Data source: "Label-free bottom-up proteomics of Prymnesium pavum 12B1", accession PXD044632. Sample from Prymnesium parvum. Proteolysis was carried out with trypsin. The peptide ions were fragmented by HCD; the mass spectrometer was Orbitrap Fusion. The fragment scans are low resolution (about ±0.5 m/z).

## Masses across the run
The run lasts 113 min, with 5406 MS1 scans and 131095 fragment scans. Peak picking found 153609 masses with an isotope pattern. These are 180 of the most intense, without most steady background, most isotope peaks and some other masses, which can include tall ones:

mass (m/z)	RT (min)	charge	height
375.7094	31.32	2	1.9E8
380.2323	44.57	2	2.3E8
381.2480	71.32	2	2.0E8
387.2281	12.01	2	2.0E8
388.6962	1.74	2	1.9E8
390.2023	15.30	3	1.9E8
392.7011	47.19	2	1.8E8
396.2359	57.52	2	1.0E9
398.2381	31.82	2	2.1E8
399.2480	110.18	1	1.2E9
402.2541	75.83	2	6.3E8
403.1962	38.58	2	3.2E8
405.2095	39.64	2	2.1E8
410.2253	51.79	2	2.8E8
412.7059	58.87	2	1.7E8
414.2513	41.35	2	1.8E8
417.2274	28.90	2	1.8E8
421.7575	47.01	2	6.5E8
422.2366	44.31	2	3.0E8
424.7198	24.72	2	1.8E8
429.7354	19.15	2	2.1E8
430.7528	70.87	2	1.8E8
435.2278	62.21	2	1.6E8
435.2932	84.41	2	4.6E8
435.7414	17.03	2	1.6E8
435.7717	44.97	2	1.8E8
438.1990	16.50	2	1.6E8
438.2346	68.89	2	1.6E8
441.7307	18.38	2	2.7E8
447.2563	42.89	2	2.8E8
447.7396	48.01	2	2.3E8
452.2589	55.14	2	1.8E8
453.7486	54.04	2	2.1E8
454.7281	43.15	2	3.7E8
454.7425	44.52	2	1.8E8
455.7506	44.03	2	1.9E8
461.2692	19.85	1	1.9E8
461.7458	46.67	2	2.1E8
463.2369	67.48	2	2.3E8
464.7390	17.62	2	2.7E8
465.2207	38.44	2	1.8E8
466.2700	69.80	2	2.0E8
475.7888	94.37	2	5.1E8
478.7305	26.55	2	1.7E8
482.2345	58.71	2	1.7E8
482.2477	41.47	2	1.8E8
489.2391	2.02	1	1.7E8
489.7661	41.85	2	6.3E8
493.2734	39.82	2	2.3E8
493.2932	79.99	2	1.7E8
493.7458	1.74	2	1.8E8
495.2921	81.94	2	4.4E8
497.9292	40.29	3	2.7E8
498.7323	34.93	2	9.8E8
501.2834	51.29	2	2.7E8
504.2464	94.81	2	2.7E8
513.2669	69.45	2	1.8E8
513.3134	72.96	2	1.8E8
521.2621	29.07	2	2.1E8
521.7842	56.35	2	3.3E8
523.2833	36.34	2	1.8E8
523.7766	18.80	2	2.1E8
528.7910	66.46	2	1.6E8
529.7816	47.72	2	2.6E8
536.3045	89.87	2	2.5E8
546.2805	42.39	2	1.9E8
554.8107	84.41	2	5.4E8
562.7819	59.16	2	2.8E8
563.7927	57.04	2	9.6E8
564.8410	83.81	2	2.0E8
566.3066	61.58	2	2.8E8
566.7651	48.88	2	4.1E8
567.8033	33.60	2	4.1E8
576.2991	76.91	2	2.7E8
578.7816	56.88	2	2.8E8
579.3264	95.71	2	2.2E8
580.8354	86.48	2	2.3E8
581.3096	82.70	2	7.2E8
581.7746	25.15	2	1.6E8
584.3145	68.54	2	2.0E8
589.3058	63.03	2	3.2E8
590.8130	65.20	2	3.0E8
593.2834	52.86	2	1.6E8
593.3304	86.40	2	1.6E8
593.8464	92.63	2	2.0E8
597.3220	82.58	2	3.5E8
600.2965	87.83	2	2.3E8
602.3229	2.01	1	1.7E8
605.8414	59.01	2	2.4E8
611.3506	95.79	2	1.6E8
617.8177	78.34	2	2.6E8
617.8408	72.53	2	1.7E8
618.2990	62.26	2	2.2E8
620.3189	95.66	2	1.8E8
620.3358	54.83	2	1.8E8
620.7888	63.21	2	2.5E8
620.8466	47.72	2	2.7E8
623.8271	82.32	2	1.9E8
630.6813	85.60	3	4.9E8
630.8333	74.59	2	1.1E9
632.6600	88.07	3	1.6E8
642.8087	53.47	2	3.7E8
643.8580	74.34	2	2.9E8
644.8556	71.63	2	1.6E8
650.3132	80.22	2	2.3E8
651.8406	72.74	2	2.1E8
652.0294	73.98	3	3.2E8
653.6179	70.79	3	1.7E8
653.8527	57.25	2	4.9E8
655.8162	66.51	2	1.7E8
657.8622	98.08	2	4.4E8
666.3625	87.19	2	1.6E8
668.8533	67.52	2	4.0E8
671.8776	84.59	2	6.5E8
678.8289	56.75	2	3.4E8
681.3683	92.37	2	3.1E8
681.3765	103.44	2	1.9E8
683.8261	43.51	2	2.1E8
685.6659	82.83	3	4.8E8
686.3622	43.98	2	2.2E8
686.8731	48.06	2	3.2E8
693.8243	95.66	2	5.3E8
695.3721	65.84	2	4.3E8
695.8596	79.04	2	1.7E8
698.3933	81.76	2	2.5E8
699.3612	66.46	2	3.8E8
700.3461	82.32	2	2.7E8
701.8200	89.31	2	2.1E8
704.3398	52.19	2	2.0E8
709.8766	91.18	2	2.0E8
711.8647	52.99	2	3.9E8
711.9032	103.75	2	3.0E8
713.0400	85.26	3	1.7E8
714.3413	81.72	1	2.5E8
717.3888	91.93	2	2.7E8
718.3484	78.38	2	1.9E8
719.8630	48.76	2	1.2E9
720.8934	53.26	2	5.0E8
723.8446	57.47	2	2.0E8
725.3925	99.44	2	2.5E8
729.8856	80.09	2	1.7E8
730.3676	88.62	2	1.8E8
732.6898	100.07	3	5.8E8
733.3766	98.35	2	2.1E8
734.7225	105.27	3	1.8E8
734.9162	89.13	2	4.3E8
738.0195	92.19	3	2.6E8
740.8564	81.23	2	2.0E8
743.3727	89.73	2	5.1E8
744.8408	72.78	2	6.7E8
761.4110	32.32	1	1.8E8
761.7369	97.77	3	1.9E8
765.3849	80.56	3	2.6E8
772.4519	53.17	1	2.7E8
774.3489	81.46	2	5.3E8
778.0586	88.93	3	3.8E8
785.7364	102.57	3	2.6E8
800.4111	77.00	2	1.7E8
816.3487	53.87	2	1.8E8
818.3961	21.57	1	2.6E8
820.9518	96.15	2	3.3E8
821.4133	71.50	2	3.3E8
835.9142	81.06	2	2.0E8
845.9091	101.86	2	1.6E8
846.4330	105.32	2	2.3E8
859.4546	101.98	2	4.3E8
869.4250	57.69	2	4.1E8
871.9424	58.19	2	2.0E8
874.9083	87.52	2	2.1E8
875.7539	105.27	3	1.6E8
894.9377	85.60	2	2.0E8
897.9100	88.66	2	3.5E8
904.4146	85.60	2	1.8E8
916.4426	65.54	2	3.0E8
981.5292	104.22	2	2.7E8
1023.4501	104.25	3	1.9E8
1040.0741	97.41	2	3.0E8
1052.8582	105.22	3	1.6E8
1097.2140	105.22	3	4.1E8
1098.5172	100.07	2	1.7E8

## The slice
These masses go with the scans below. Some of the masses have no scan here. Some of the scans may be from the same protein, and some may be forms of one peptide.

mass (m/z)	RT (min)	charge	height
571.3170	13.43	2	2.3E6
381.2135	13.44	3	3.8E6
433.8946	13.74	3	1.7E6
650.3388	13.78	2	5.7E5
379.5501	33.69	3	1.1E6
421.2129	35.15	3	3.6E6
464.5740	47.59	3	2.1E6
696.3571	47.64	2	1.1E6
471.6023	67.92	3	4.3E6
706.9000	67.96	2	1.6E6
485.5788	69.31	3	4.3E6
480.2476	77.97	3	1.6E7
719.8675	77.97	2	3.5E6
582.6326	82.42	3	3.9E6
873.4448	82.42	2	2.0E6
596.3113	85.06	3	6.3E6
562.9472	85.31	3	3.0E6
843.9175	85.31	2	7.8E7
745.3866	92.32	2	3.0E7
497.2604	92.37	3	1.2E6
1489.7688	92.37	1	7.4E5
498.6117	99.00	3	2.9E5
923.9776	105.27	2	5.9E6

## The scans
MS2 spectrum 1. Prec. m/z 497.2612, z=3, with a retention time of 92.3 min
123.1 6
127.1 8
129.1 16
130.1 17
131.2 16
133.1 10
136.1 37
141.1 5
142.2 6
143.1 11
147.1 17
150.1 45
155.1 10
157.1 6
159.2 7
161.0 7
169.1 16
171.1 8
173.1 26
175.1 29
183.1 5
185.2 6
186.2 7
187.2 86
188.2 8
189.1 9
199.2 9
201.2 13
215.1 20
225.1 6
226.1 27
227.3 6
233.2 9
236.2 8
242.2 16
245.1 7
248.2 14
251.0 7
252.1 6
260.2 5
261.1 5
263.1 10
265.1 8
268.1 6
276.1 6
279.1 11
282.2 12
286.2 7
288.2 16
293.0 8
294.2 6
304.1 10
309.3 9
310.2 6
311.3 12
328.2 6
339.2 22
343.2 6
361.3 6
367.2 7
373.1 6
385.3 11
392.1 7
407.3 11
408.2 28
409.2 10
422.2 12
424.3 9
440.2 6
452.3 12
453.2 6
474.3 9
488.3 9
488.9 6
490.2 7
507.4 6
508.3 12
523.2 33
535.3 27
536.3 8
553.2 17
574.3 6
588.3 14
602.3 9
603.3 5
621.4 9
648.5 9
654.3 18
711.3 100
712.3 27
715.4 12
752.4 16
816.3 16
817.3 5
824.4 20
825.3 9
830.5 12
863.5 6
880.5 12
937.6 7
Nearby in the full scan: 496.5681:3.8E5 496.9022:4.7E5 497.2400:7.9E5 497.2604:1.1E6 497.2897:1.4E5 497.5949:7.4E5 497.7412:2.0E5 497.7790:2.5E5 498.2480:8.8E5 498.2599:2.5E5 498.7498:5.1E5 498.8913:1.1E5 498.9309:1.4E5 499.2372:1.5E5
Top candidate: TIIGPALIGMDC[+57.0215]TK, secure, 99%
Source protein: phosphopyruvate hydratase (AB1Y20_011702, A0AB34IJ96)
Labelled peaks: 129.1 (y_1-18); 130.1 (y_1-17); 147.1 (y_1); 187.2 (a_2); 215.1 (b_2); 248.2 (y_2); 328.2 (b_3); 385.3 (b_4); 408.2 (y_3); 409.2 (y_3 iso1); 523.2 (y_4); 535.3 (b_6-18); 536.3 (b_6-18 iso1); 553.2 (y_10^2 or b_6); 654.3 (y_5); 711.3 (y_6); 712.3 (y_6 iso1); 824.4 (y_7); 825.3 (y_7 iso1); 937.6 (y_8)

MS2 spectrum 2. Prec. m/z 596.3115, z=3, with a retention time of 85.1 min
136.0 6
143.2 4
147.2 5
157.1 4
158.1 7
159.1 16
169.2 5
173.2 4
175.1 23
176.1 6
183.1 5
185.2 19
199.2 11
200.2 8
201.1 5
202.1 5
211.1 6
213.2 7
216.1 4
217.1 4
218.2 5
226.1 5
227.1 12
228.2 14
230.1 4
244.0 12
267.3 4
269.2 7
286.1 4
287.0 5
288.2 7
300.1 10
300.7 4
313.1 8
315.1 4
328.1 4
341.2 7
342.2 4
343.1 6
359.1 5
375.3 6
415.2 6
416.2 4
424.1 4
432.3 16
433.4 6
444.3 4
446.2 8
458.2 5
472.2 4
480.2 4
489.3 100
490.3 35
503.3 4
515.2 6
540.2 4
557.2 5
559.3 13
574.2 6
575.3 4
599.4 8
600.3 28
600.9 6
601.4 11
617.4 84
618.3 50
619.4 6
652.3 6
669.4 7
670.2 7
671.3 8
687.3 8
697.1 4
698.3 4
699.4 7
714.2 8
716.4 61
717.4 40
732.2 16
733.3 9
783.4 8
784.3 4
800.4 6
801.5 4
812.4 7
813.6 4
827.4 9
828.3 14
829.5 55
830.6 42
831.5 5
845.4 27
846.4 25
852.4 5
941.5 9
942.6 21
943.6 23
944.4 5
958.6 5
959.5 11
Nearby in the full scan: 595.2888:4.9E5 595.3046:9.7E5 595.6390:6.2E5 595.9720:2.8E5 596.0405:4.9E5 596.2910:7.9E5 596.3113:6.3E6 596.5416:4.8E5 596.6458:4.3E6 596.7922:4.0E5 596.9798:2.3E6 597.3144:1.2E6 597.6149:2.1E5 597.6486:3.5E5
Top candidate: SAQDTDNILLVQGGSLR, secure, 99%
Source protein: Uncharacterized protein (AB1Y20_003877, A0AB34J7X5)
Labelled peaks: 157.1 (y_1-18); 158.1 (y_1-17); 159.1 (b_2); 175.1 (y_1); 269.2 (b_3-18); 288.2 (y_2); 375.3 (y_3); 432.3 (y_4); 433.4 (y_4 iso1); 489.3 (y_5); 490.3 (y_5 iso1); 503.3 (b_5); 599.4 (y_6-18); 600.3 (y_6-17 or b_6-18); 617.4 (y_6); 699.4 (y_7-17); 714.2 (b_7-18); 716.4 (y_7); 732.2 (b_7); 733.3 (b_7 iso1); 827.4 (b_8-18); 829.5 (y_8); 845.4 (b_8); 941.5 (b_9-17); 942.6 (y_9); 958.6 (b_9)

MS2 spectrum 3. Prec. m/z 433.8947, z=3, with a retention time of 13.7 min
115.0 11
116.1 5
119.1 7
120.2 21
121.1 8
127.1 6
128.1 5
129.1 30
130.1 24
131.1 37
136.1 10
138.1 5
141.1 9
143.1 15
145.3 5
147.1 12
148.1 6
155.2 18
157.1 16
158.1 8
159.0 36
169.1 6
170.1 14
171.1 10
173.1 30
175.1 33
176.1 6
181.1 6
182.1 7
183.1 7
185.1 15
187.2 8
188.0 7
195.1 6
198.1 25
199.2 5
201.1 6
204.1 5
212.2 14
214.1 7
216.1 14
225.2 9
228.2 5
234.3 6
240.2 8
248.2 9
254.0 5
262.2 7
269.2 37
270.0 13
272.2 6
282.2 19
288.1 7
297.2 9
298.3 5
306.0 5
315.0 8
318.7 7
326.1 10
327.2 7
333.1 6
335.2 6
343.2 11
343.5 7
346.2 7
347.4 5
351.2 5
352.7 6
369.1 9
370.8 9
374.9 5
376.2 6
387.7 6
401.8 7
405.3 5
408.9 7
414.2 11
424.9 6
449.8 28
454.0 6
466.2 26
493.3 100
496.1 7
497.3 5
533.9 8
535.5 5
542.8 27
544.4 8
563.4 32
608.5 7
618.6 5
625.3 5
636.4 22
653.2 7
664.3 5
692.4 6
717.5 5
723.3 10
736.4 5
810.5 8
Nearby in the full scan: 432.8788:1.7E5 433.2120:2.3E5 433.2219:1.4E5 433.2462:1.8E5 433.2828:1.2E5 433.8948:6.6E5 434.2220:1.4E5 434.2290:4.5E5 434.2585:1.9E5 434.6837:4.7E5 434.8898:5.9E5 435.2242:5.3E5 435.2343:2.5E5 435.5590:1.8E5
Top candidate: GGTVSASSPGRPAR, secure, 99%
Source protein: PPM-type phosphatase domain-containing protein (AB1Y20_015142, A0AB34JXN6)
Labelled peaks: 115.0 (b_2); 157.1 (y_1-18); 175.1 (y_1); 198.1 (b_3-18); 216.1 (b_3); 297.2 (b_4-18); 315.0 (b_4); 326.1 (y_3-17); 343.2 (y_3); 370.8 (y_7^2); 414.2 (y_8^2); 449.8 (y_9^2); 493.3 (y_10^2); 542.8 (y_11^2); 563.4 (b_13^2); 636.4 (y_6-17)

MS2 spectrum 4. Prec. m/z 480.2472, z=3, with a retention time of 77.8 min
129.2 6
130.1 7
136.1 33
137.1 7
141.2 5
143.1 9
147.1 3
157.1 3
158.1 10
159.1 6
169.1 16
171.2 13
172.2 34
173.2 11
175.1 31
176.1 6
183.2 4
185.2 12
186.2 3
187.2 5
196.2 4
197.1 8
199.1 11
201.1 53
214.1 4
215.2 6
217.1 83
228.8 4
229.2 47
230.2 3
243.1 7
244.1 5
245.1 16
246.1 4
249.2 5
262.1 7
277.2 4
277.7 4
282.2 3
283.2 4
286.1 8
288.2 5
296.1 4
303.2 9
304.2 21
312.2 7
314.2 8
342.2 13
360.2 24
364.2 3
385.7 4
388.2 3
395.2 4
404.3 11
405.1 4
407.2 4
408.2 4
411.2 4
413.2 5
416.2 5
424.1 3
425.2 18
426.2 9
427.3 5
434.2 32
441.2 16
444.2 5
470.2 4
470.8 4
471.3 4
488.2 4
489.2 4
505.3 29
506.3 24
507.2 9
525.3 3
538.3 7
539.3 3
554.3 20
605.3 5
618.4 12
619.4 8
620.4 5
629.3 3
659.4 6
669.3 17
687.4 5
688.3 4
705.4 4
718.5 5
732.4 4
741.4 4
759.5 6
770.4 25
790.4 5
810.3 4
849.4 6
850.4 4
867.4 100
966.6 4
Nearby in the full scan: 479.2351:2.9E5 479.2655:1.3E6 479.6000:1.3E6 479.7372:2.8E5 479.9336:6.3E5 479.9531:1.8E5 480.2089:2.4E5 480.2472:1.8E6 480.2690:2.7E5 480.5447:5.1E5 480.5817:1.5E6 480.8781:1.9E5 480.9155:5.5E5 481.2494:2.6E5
Top candidate: MLDLVPTDIHER, secure, 99%
Source protein: Fructose-1,6-bisphosphatase, cytosolic (AB1Y20_002302, A0AB34JBB3)
Labelled peaks: 157.1 (y_1-18); 158.1 (y_1-17); 175.1 (y_1); 217.1 (a_2); 245.1 (b_2); 286.1 (y_2-18); 304.2 (y_2); 342.2 (b_3-18); 360.2 (b_3); 425.2 (y_7-18^2); 434.2 (y_7^2); 441.2 (y_3); 554.3 (y_4); 669.3 (y_5 or b_6); 770.4 (y_6 or b_7); 867.4 (y_7); 966.6 (y_8)

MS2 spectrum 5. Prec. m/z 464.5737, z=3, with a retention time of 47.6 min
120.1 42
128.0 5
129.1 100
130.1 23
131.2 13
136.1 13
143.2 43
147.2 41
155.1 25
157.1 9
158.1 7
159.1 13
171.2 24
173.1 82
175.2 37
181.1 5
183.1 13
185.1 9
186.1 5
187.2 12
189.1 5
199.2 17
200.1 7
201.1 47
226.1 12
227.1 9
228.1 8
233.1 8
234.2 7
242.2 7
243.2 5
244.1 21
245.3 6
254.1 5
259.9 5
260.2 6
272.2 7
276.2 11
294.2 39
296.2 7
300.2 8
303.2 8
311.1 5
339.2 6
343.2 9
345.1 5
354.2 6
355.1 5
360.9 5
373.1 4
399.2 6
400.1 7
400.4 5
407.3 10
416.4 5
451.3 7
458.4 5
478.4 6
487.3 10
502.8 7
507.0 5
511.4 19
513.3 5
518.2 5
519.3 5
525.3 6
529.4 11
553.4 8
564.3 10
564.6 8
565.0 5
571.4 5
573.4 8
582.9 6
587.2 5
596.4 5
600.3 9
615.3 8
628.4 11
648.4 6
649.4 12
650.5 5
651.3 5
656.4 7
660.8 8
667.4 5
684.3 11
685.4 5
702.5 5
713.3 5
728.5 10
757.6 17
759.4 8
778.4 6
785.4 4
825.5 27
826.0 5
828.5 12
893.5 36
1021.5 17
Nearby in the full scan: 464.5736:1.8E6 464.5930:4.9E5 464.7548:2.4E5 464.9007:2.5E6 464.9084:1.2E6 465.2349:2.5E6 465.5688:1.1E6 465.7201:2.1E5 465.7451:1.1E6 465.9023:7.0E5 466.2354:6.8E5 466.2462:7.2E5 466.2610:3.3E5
Top candidate: AEAVKDEGNALFK, secure, 99%
Source protein: Serine/threonine-protein phosphatase T (AB1Y20_021018, A0AB34JIW5)
Labelled peaks: 120.1 (immonium F); 129.1 (y_1-18); 147.2 (y_1); 173.1 (a_2); 183.1 (b_2-18); 201.1 (b_2); 244.1 (a_3); 254.1 (b_3-18); 272.2 (b_3); 276.2 (y_2-18); 294.2 (y_2); 343.2 (a_4); 407.3 (y_3); 478.4 (y_4); 511.4 (y_9^2); 649.4 (y_6); 650.5 (y_6 iso1); 778.4 (y_7); 893.5 (y_8); 1021.5 (y_9)

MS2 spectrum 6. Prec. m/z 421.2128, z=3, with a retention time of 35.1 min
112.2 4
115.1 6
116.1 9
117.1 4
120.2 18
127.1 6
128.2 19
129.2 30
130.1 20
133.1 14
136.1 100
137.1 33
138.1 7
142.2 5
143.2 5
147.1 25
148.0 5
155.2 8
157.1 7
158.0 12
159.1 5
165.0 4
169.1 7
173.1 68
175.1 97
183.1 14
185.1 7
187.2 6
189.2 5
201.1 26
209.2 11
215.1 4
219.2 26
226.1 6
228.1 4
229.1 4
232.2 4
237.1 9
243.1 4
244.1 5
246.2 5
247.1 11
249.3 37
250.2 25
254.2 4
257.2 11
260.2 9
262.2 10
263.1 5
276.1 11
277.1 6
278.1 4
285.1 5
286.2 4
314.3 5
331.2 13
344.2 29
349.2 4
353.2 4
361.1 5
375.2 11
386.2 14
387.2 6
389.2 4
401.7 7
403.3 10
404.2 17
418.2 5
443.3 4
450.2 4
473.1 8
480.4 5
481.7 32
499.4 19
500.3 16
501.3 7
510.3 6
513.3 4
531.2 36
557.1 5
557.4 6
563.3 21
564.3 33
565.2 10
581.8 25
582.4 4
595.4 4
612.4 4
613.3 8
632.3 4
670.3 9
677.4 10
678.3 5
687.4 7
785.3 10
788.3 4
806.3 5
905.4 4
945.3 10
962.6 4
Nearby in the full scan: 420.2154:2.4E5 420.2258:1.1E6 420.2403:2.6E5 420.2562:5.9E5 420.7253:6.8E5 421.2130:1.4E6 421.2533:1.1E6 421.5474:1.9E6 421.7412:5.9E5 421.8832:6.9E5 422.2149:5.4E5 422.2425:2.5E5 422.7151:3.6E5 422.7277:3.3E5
Top candidate: VTVC[+57.0215]DLNERR, secure, 99%
Source protein: UDP-glucose 6-dehydrogenase (AB1Y20_001704, A0AB34K8I3)
Labelled peaks: 158.0 (y_1-17); 173.1 (a_2); 175.1 (y_1); 183.1 (b_2-18); 201.1 (b_2); 331.2 (y_2); 344.2 (y_5^2); 481.7 (y_7^2); 531.2 (y_8^2); 581.8 (y_9^2); 670.3 (b_6-18 or y_5-17); 687.4 (y_5); 962.6 (y_7)

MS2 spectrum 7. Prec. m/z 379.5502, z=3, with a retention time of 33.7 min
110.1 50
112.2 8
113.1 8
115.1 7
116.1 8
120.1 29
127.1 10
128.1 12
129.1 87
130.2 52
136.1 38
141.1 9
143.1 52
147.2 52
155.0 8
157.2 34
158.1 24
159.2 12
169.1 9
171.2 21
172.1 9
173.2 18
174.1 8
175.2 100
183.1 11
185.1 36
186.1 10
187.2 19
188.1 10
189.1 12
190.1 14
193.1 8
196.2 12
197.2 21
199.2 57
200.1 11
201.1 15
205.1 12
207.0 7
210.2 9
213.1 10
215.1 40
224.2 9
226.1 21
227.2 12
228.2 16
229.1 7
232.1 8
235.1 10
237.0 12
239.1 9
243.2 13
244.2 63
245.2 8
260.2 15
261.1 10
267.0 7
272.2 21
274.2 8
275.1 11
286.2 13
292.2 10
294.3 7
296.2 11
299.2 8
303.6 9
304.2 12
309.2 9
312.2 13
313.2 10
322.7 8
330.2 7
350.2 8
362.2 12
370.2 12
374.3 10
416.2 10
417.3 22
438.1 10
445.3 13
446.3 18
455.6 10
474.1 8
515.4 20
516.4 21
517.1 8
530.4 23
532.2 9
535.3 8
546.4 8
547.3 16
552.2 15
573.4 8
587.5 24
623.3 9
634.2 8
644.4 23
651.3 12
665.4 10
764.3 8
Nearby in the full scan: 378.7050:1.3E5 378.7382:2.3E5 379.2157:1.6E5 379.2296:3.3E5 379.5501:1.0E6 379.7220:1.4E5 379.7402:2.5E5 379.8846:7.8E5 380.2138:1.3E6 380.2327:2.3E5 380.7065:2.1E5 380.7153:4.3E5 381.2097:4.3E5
Top candidate: no reliable match

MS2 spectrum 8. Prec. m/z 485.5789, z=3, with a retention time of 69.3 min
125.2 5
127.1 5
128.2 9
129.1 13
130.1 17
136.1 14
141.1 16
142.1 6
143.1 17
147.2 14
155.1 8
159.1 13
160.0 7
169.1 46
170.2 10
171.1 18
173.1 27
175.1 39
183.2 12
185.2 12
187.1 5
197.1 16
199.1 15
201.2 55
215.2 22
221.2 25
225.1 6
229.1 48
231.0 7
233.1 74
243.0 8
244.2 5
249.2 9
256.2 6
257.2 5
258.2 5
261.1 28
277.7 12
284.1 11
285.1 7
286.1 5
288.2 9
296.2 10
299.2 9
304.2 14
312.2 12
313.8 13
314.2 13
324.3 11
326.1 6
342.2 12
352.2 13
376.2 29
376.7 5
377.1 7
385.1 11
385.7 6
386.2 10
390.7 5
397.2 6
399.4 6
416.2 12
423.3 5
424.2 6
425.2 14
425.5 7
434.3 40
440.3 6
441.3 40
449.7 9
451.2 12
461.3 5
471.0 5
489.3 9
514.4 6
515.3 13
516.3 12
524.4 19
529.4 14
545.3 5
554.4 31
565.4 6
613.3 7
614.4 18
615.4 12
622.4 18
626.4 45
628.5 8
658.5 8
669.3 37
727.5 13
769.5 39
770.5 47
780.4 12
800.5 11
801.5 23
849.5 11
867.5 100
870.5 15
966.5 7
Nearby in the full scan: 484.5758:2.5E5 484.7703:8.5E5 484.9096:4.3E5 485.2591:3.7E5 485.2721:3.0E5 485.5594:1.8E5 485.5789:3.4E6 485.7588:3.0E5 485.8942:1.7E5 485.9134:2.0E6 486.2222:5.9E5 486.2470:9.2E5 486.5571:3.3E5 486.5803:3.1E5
Against scan 4, the neutral mass is about 16.00 Da heavier. Shared peaks include scan 4's y_1, y_2, y_3, y_4, y_7, y_7^2 and y_8. Moved by the same mass: scan 4's b_2 to 261.1, b_3 to 376.2.
Top candidate: M[+15.9949]LDLVPTDIHER, secure, 99%
Source protein: Fructose-1,6-bisphosphatase, cytosolic (AB1Y20_002302, A0AB34JBB3)
Labelled peaks: 175.1 (y_1); 221.2 (y_3^2); 233.1 (a_2); 261.1 (b_2); 277.7 (y_4^2); 304.2 (y_2); 376.2 (b_3); 385.7 (y_6^2); 423.3 (y_3-18); 424.2 (y_3-17); 434.3 (y_7^2); 441.3 (y_3); 451.2 (b_8^2); 461.3 (a_4); 489.3 (b_4); 554.4 (y_4); 669.3 (y_5); 770.5 (y_6); 867.5 (y_7); 966.5 (y_8)

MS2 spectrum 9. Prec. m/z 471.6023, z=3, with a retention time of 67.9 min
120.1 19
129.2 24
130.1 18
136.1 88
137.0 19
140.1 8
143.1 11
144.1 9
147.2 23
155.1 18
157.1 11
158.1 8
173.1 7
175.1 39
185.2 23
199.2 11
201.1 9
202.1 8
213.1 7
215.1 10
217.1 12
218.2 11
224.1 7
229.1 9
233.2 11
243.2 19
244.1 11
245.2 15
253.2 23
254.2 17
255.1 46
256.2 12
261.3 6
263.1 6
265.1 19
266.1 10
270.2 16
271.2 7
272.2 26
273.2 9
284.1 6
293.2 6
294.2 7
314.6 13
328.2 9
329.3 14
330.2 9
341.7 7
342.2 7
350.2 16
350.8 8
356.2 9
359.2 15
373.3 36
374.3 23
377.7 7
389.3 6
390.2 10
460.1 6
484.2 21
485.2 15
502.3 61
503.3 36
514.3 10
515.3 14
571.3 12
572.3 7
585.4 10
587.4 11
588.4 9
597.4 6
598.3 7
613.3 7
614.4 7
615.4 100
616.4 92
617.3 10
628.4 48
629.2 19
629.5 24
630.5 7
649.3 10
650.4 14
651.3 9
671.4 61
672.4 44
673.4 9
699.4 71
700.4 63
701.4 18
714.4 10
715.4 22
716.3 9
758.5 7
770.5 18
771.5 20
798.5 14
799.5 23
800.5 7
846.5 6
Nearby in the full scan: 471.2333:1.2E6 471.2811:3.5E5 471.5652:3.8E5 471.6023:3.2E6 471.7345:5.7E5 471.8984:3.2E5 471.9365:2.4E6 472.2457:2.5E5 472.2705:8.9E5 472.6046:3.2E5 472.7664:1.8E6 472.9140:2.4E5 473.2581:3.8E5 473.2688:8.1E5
Top candidate: LRPFNAVIETPR, secure, 99%
Source protein: Uncharacterized protein (AB1Y20_003877, A0AB34J7X5)
Labelled peaks: 120.1 (immonium F); 175.1 (y_1); 253.2 (b_2-17); 255.1 (y_2-17); 270.2 (b_2); 272.2 (y_2); 350.2 (b_6^2 or b_3-17); 373.3 (y_3); 484.2 (y_4-18); 502.3 (y_4); 514.3 (b_4); 571.3 (b_10^2); 597.4 (y_5-18); 615.4 (y_5); 628.4 (b_5); 629.2 (b_5 iso1); 650.4 (y_11^2); 699.4 (b_6); 714.4 (y_6); 798.5 (b_7)

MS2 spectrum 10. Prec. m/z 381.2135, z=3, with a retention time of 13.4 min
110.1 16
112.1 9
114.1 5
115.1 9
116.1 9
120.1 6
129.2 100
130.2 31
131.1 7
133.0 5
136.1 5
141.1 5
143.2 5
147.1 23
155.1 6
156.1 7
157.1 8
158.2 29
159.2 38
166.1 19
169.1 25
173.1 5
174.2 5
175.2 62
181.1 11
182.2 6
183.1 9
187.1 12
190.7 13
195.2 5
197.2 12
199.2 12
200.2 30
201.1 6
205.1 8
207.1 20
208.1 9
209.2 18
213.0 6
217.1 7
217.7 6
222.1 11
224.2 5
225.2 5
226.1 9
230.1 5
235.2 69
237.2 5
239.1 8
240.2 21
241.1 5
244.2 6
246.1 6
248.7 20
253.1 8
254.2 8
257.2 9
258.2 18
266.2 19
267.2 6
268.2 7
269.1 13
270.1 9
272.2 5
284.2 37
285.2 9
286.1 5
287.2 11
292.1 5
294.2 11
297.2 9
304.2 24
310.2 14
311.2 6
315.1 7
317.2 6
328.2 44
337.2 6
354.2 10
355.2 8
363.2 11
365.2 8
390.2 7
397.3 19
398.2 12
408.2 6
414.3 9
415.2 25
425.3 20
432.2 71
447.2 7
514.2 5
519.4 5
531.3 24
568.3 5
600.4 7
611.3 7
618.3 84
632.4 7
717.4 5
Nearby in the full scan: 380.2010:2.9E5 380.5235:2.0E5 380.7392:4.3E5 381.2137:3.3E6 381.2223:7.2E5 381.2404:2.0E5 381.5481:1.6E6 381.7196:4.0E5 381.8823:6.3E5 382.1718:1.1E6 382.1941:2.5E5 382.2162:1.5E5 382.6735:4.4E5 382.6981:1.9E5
Top candidate: AKQPVSVQER, secure, 99%
Source protein: O-methyltransferase domain-containing protein (AB1Y20_013138, A0AB34IM92)
Labelled peaks: 157.1 (y_1-18); 175.2 (y_1); 200.2 (b_2); 287.2 (y_2-17); 304.2 (y_2); 328.2 (b_3); 397.3 (a_4); 425.3 (b_4); 432.2 (y_3); 531.3 (y_4); 618.3 (y_5); 717.4 (y_6)

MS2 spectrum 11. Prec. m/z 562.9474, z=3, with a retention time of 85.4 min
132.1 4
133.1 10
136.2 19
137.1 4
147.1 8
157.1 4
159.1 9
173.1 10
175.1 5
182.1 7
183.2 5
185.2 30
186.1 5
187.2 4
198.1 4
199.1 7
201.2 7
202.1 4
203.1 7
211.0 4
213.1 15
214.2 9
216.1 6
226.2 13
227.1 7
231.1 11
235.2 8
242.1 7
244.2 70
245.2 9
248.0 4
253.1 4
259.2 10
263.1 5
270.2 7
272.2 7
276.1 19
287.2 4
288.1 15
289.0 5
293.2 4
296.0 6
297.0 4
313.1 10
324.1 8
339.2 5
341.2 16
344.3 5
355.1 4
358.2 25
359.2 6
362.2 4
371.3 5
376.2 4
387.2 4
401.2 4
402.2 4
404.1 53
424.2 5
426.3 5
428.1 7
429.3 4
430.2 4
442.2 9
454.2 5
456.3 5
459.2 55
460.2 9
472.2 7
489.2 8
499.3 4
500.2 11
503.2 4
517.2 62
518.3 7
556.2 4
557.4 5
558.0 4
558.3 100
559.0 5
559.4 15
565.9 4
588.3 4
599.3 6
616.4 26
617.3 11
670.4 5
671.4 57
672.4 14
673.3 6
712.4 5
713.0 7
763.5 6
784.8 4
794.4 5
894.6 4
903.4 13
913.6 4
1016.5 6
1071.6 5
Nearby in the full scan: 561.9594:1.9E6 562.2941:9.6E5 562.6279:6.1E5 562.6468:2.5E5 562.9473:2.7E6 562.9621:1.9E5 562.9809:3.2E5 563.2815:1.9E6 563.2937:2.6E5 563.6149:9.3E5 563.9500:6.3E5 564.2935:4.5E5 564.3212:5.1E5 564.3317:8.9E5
Top candidate: DC[+57.0215]QIVGDDLLVTNPK, secure, 99%
Source protein: phosphopyruvate hydratase (AB1Y20_011702, A0AB34IJ96)
Labelled peaks: 147.1 (y_1); 226.2 (y_2-18); 244.2 (y_2); 248.0 (a_2); 259.2 (b_4^2); 276.1 (b_2); 341.2 (y_3-17); 358.2 (y_3); 359.2 (y_3 iso1); 376.2 (a_3); 404.1 (b_3); 442.2 (y_4-17); 459.2 (y_4); 460.2 (y_4 iso1); 489.2 (a_4); 517.2 (b_4); 518.3 (b_4 iso1); 558.3 (y_5); 599.3 (b_5-17); 616.4 (b_5); 617.3 (b_5 iso1); 671.4 (y_6); 672.4 (y_6 iso1); 903.4 (b_8); 1016.5 (b_9); 1071.6 (y_10)

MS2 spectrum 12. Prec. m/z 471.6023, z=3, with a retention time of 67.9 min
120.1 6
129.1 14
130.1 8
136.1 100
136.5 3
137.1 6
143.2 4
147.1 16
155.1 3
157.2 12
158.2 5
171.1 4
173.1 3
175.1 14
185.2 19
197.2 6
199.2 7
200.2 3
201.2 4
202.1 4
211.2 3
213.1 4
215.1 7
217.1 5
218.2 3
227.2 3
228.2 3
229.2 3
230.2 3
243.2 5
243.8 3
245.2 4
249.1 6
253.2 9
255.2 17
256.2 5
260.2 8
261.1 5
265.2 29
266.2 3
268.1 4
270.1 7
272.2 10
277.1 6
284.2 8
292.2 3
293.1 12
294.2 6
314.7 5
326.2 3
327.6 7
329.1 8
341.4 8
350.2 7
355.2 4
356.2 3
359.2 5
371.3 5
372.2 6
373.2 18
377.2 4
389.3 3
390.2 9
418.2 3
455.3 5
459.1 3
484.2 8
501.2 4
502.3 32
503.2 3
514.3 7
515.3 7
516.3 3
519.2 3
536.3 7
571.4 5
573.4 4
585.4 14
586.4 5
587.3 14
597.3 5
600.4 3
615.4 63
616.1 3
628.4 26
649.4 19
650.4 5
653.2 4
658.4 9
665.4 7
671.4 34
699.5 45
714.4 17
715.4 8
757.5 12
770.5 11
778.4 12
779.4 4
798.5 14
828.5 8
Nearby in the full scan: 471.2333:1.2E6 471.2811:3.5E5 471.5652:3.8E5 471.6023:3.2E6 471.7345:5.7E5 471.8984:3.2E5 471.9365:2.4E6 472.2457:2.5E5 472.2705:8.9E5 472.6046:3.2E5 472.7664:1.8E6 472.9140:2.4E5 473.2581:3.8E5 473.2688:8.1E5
Same precursor as scan 9 and at about the same time. Shared peaks include that scan's b_6, b_7, y_1, y_2, y_3, y_4, y_5 and y_6.
Top candidate: LRPFNAVIETPR, secure, 99%
Source protein: Uncharacterized protein (AB1Y20_003877, A0AB34J7X5)
Labelled peaks: 120.1 (immonium F); 157.2 (y_1-18); 175.1 (y_1); 253.2 (b_2-17); 255.2 (y_2-17); 270.1 (b_2); 272.2 (y_2); 341.4 (b_6-18^2); 355.2 (y_3-18); 373.2 (y_3); 484.2 (y_4-18); 502.3 (y_4); 503.2 (y_4 iso1); 514.3 (b_4); 615.4 (y_5); 628.4 (b_5); 699.5 (b_6); 714.4 (y_6); 715.4 (y_6 iso1); 798.5 (b_7)

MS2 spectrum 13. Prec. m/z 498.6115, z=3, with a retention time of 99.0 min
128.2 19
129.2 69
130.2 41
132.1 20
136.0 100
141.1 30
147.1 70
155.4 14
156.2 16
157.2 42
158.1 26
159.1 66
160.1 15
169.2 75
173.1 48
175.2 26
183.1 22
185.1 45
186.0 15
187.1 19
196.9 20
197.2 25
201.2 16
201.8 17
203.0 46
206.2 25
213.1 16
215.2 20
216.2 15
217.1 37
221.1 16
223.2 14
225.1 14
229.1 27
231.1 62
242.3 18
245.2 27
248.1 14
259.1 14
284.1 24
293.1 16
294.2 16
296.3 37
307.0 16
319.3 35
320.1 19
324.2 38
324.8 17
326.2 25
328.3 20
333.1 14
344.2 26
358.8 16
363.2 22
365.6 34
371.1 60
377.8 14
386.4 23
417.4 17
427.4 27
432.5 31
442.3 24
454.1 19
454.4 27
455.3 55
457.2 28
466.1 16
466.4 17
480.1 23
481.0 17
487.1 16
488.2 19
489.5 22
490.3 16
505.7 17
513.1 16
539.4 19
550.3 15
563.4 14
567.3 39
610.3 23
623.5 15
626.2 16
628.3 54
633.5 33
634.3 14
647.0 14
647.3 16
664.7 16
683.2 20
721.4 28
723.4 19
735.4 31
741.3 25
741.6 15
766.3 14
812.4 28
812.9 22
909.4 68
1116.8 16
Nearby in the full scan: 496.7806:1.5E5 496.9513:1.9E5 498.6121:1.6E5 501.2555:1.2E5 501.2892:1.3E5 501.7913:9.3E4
Top candidate: QLVMLPALWASHK, secure, 99%
Source protein: Inorganic phosphate transporter (AB1Y20_018561, A0AB34JQ98)
Labelled peaks: 147.1 (y_1); 159.1 (immonium W); 225.1 (b_2-17); 284.1 (y_2); 371.1 (y_3); 442.3 (y_4); 455.3 (y_8^2); 567.3 (b_5-18); 610.3 (y_5-18); 628.3 (y_5); 741.3 (y_6); 812.4 (y_7); 909.4 (y_8)

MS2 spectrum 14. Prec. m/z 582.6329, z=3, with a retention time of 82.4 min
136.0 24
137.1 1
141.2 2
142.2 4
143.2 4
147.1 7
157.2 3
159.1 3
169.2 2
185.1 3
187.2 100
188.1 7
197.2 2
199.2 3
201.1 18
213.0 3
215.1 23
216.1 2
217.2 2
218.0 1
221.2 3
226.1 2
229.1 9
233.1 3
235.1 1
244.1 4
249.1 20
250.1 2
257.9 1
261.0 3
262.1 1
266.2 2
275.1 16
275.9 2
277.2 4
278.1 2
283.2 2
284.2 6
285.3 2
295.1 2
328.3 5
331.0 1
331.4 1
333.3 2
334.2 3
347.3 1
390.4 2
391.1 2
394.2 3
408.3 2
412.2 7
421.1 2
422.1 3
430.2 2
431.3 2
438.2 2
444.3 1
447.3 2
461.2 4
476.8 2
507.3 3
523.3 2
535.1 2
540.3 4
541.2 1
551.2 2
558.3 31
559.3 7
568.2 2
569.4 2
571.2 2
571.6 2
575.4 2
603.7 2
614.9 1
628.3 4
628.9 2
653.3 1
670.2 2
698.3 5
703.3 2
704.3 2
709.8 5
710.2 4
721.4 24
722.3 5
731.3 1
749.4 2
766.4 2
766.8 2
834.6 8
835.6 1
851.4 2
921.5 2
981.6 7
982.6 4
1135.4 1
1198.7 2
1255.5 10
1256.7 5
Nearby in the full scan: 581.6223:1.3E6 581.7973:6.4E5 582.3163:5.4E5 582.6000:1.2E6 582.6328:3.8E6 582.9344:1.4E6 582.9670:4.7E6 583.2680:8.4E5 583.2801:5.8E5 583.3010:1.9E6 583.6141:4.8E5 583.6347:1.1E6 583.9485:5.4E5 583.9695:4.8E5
Top candidate: TILYGGC[+57.0215]FIYPADKK, secure, 99%
Source protein: Fructose-1,6-bisphosphatase, cytosolic (AB1Y20_002302, A0AB34JBB3)
Labelled peaks: 136.0 (immonium Y); 147.1 (y_1); 187.2 (a_2); 215.1 (b_2); 275.1 (y_2); 328.3 (b_3); 461.2 (y_4); 558.3 (y_5); 559.3 (y_5 iso1); 628.3 (y_11^2); 709.8 (y_12^2); 721.4 (y_6); 722.3 (y_6 iso1); 834.6 (y_7); 835.6 (y_7 iso1); 981.6 (y_8); 982.6 (y_8 iso1); 1255.5 (y_11); 1256.7 (y_11 iso1)

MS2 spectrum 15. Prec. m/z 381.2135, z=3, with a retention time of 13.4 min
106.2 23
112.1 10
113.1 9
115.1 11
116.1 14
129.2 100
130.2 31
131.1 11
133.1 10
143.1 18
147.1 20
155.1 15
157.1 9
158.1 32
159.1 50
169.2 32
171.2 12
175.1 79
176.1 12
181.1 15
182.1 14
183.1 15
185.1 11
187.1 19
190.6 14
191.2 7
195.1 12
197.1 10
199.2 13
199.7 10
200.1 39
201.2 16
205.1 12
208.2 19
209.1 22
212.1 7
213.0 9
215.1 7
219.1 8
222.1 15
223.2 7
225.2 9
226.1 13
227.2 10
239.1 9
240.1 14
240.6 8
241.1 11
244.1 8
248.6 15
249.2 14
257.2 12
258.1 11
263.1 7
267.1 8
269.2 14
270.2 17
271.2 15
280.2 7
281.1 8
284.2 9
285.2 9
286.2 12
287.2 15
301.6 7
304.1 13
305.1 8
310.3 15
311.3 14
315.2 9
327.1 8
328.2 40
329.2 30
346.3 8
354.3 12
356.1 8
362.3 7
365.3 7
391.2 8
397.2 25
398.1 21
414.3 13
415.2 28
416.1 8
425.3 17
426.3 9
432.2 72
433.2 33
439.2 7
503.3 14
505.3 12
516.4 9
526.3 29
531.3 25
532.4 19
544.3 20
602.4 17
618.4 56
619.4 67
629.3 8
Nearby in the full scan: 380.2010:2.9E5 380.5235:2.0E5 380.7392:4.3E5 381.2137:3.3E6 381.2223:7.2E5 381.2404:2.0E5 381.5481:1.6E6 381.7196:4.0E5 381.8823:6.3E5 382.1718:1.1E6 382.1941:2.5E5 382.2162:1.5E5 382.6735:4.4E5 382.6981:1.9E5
The same precursor as scan 10 and at about the same time. The peaks in common include that scan's b_2, b_3, b_4, y_1, y_2, y_3, y_4 and y_5.
Top candidate: AKQPVSVQER, secure, 99%
Source protein: O-methyltransferase domain-containing protein (AB1Y20_013138, A0AB34IM92)
Labelled peaks: 157.1 (y_1-18); 175.1 (y_1); 183.1 (b_2-17); 200.1 (b_2); 286.2 (y_2-18); 287.2 (y_2-17); 304.1 (y_2); 328.2 (b_3); 414.3 (y_3-18); 415.2 (y_3-17); 416.1 (y_3-17 iso1); 425.3 (b_4); 432.2 (y_3); 531.3 (y_4); 618.4 (y_5)

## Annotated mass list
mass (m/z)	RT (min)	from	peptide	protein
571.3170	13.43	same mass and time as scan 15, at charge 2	AKQPVSVQER	O-methyltransferase domain-containing protein (A0AB34IM92)
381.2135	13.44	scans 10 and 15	AKQPVSVQER	O-methyltransferase domain-containing protein (A0AB34IM92)
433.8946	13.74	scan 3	GGTVSASSPGRPAR	PPM-type phosphatase domain-containing protein (A0AB34JXN6)
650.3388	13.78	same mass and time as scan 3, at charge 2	GGTVSASSPGRPAR	PPM-type phosphatase domain-containing protein (A0AB34JXN6)
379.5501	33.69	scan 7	no label	-
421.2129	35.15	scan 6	VTVC[+57.0215]DLNERR	UDP-glucose 6-dehydrogenase (A0AB34K8I3)
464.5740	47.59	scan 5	AEAVKDEGNALFK	Serine/threonine-protein phosphatase T (A0AB34JIW5)
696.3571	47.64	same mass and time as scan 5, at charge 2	AEAVKDEGNALFK	Serine/threonine-protein phosphatase T (A0AB34JIW5)
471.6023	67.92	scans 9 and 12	LRPFNAVIETPR	Uncharacterized protein (A0AB34J7X5)
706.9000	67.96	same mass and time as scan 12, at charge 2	LRPFNAVIETPR	Uncharacterized protein (A0AB34J7X5)
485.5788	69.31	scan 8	M[+15.9949]LDLVPTDIHER	Fructose-1,6-bisphosphatase, cytosolic (A0AB34JBB3)
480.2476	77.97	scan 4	MLDLVPTDIHER	Fructose-1,6-bisphosphatase, cytosolic (A0AB34JBB3)
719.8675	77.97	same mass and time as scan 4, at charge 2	MLDLVPTDIHER	Fructose-1,6-bisphosphatase, cytosolic (A0AB34JBB3)
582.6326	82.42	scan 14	TILYGGC[+57.0215]FIYPADKK	Fructose-1,6-bisphosphatase, cytosolic (A0AB34JBB3)
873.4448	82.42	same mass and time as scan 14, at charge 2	TILYGGC[+57.0215]FIYPADKK	Fructose-1,6-bisphosphatase, cytosolic (A0AB34JBB3)
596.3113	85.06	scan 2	SAQDTDNILLVQGGSLR	Uncharacterized protein (A0AB34J7X5)
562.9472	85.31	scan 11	DC[+57.0215]QIVGDDLLVTNPK	phosphopyruvate hydratase (A0AB34IJ96)
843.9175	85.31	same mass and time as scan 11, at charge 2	DC[+57.0215]QIVGDDLLVTNPK	phosphopyruvate hydratase (A0AB34IJ96)
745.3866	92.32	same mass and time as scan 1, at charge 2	TIIGPALIGMDC[+57.0215]TK	phosphopyruvate hydratase (A0AB34IJ96)
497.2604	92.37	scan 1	TIIGPALIGMDC[+57.0215]TK	phosphopyruvate hydratase (A0AB34IJ96)
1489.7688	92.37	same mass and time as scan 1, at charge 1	TIIGPALIGMDC[+57.0215]TK	phosphopyruvate hydratase (A0AB34IJ96)
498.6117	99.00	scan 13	QLVMLPALWASHK	Inorganic phosphate transporter (A0AB34JQ98)
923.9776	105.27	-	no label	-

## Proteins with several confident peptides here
- Scans 1 and 11: 2 peptides of phosphopyruvate hydratase (AB1Y20_011702, A0AB34IJ96). These scans cover residues 71-84 and 324-338 of its 449 residues.
- Scans 2, 9 and 12: 2 peptides of Uncharacterized protein (AB1Y20_003877, A0AB34J7X5). These scans cover residues 56-72 and 121-132 of its 281 residues.
- Scans 4, 8 and 14: 2 peptides of Fructose-1,6-bisphosphatase, cytosolic (AB1Y20_002302, A0AB34JBB3). These scans cover residues 256-270 and 308-319 of its 341 residues.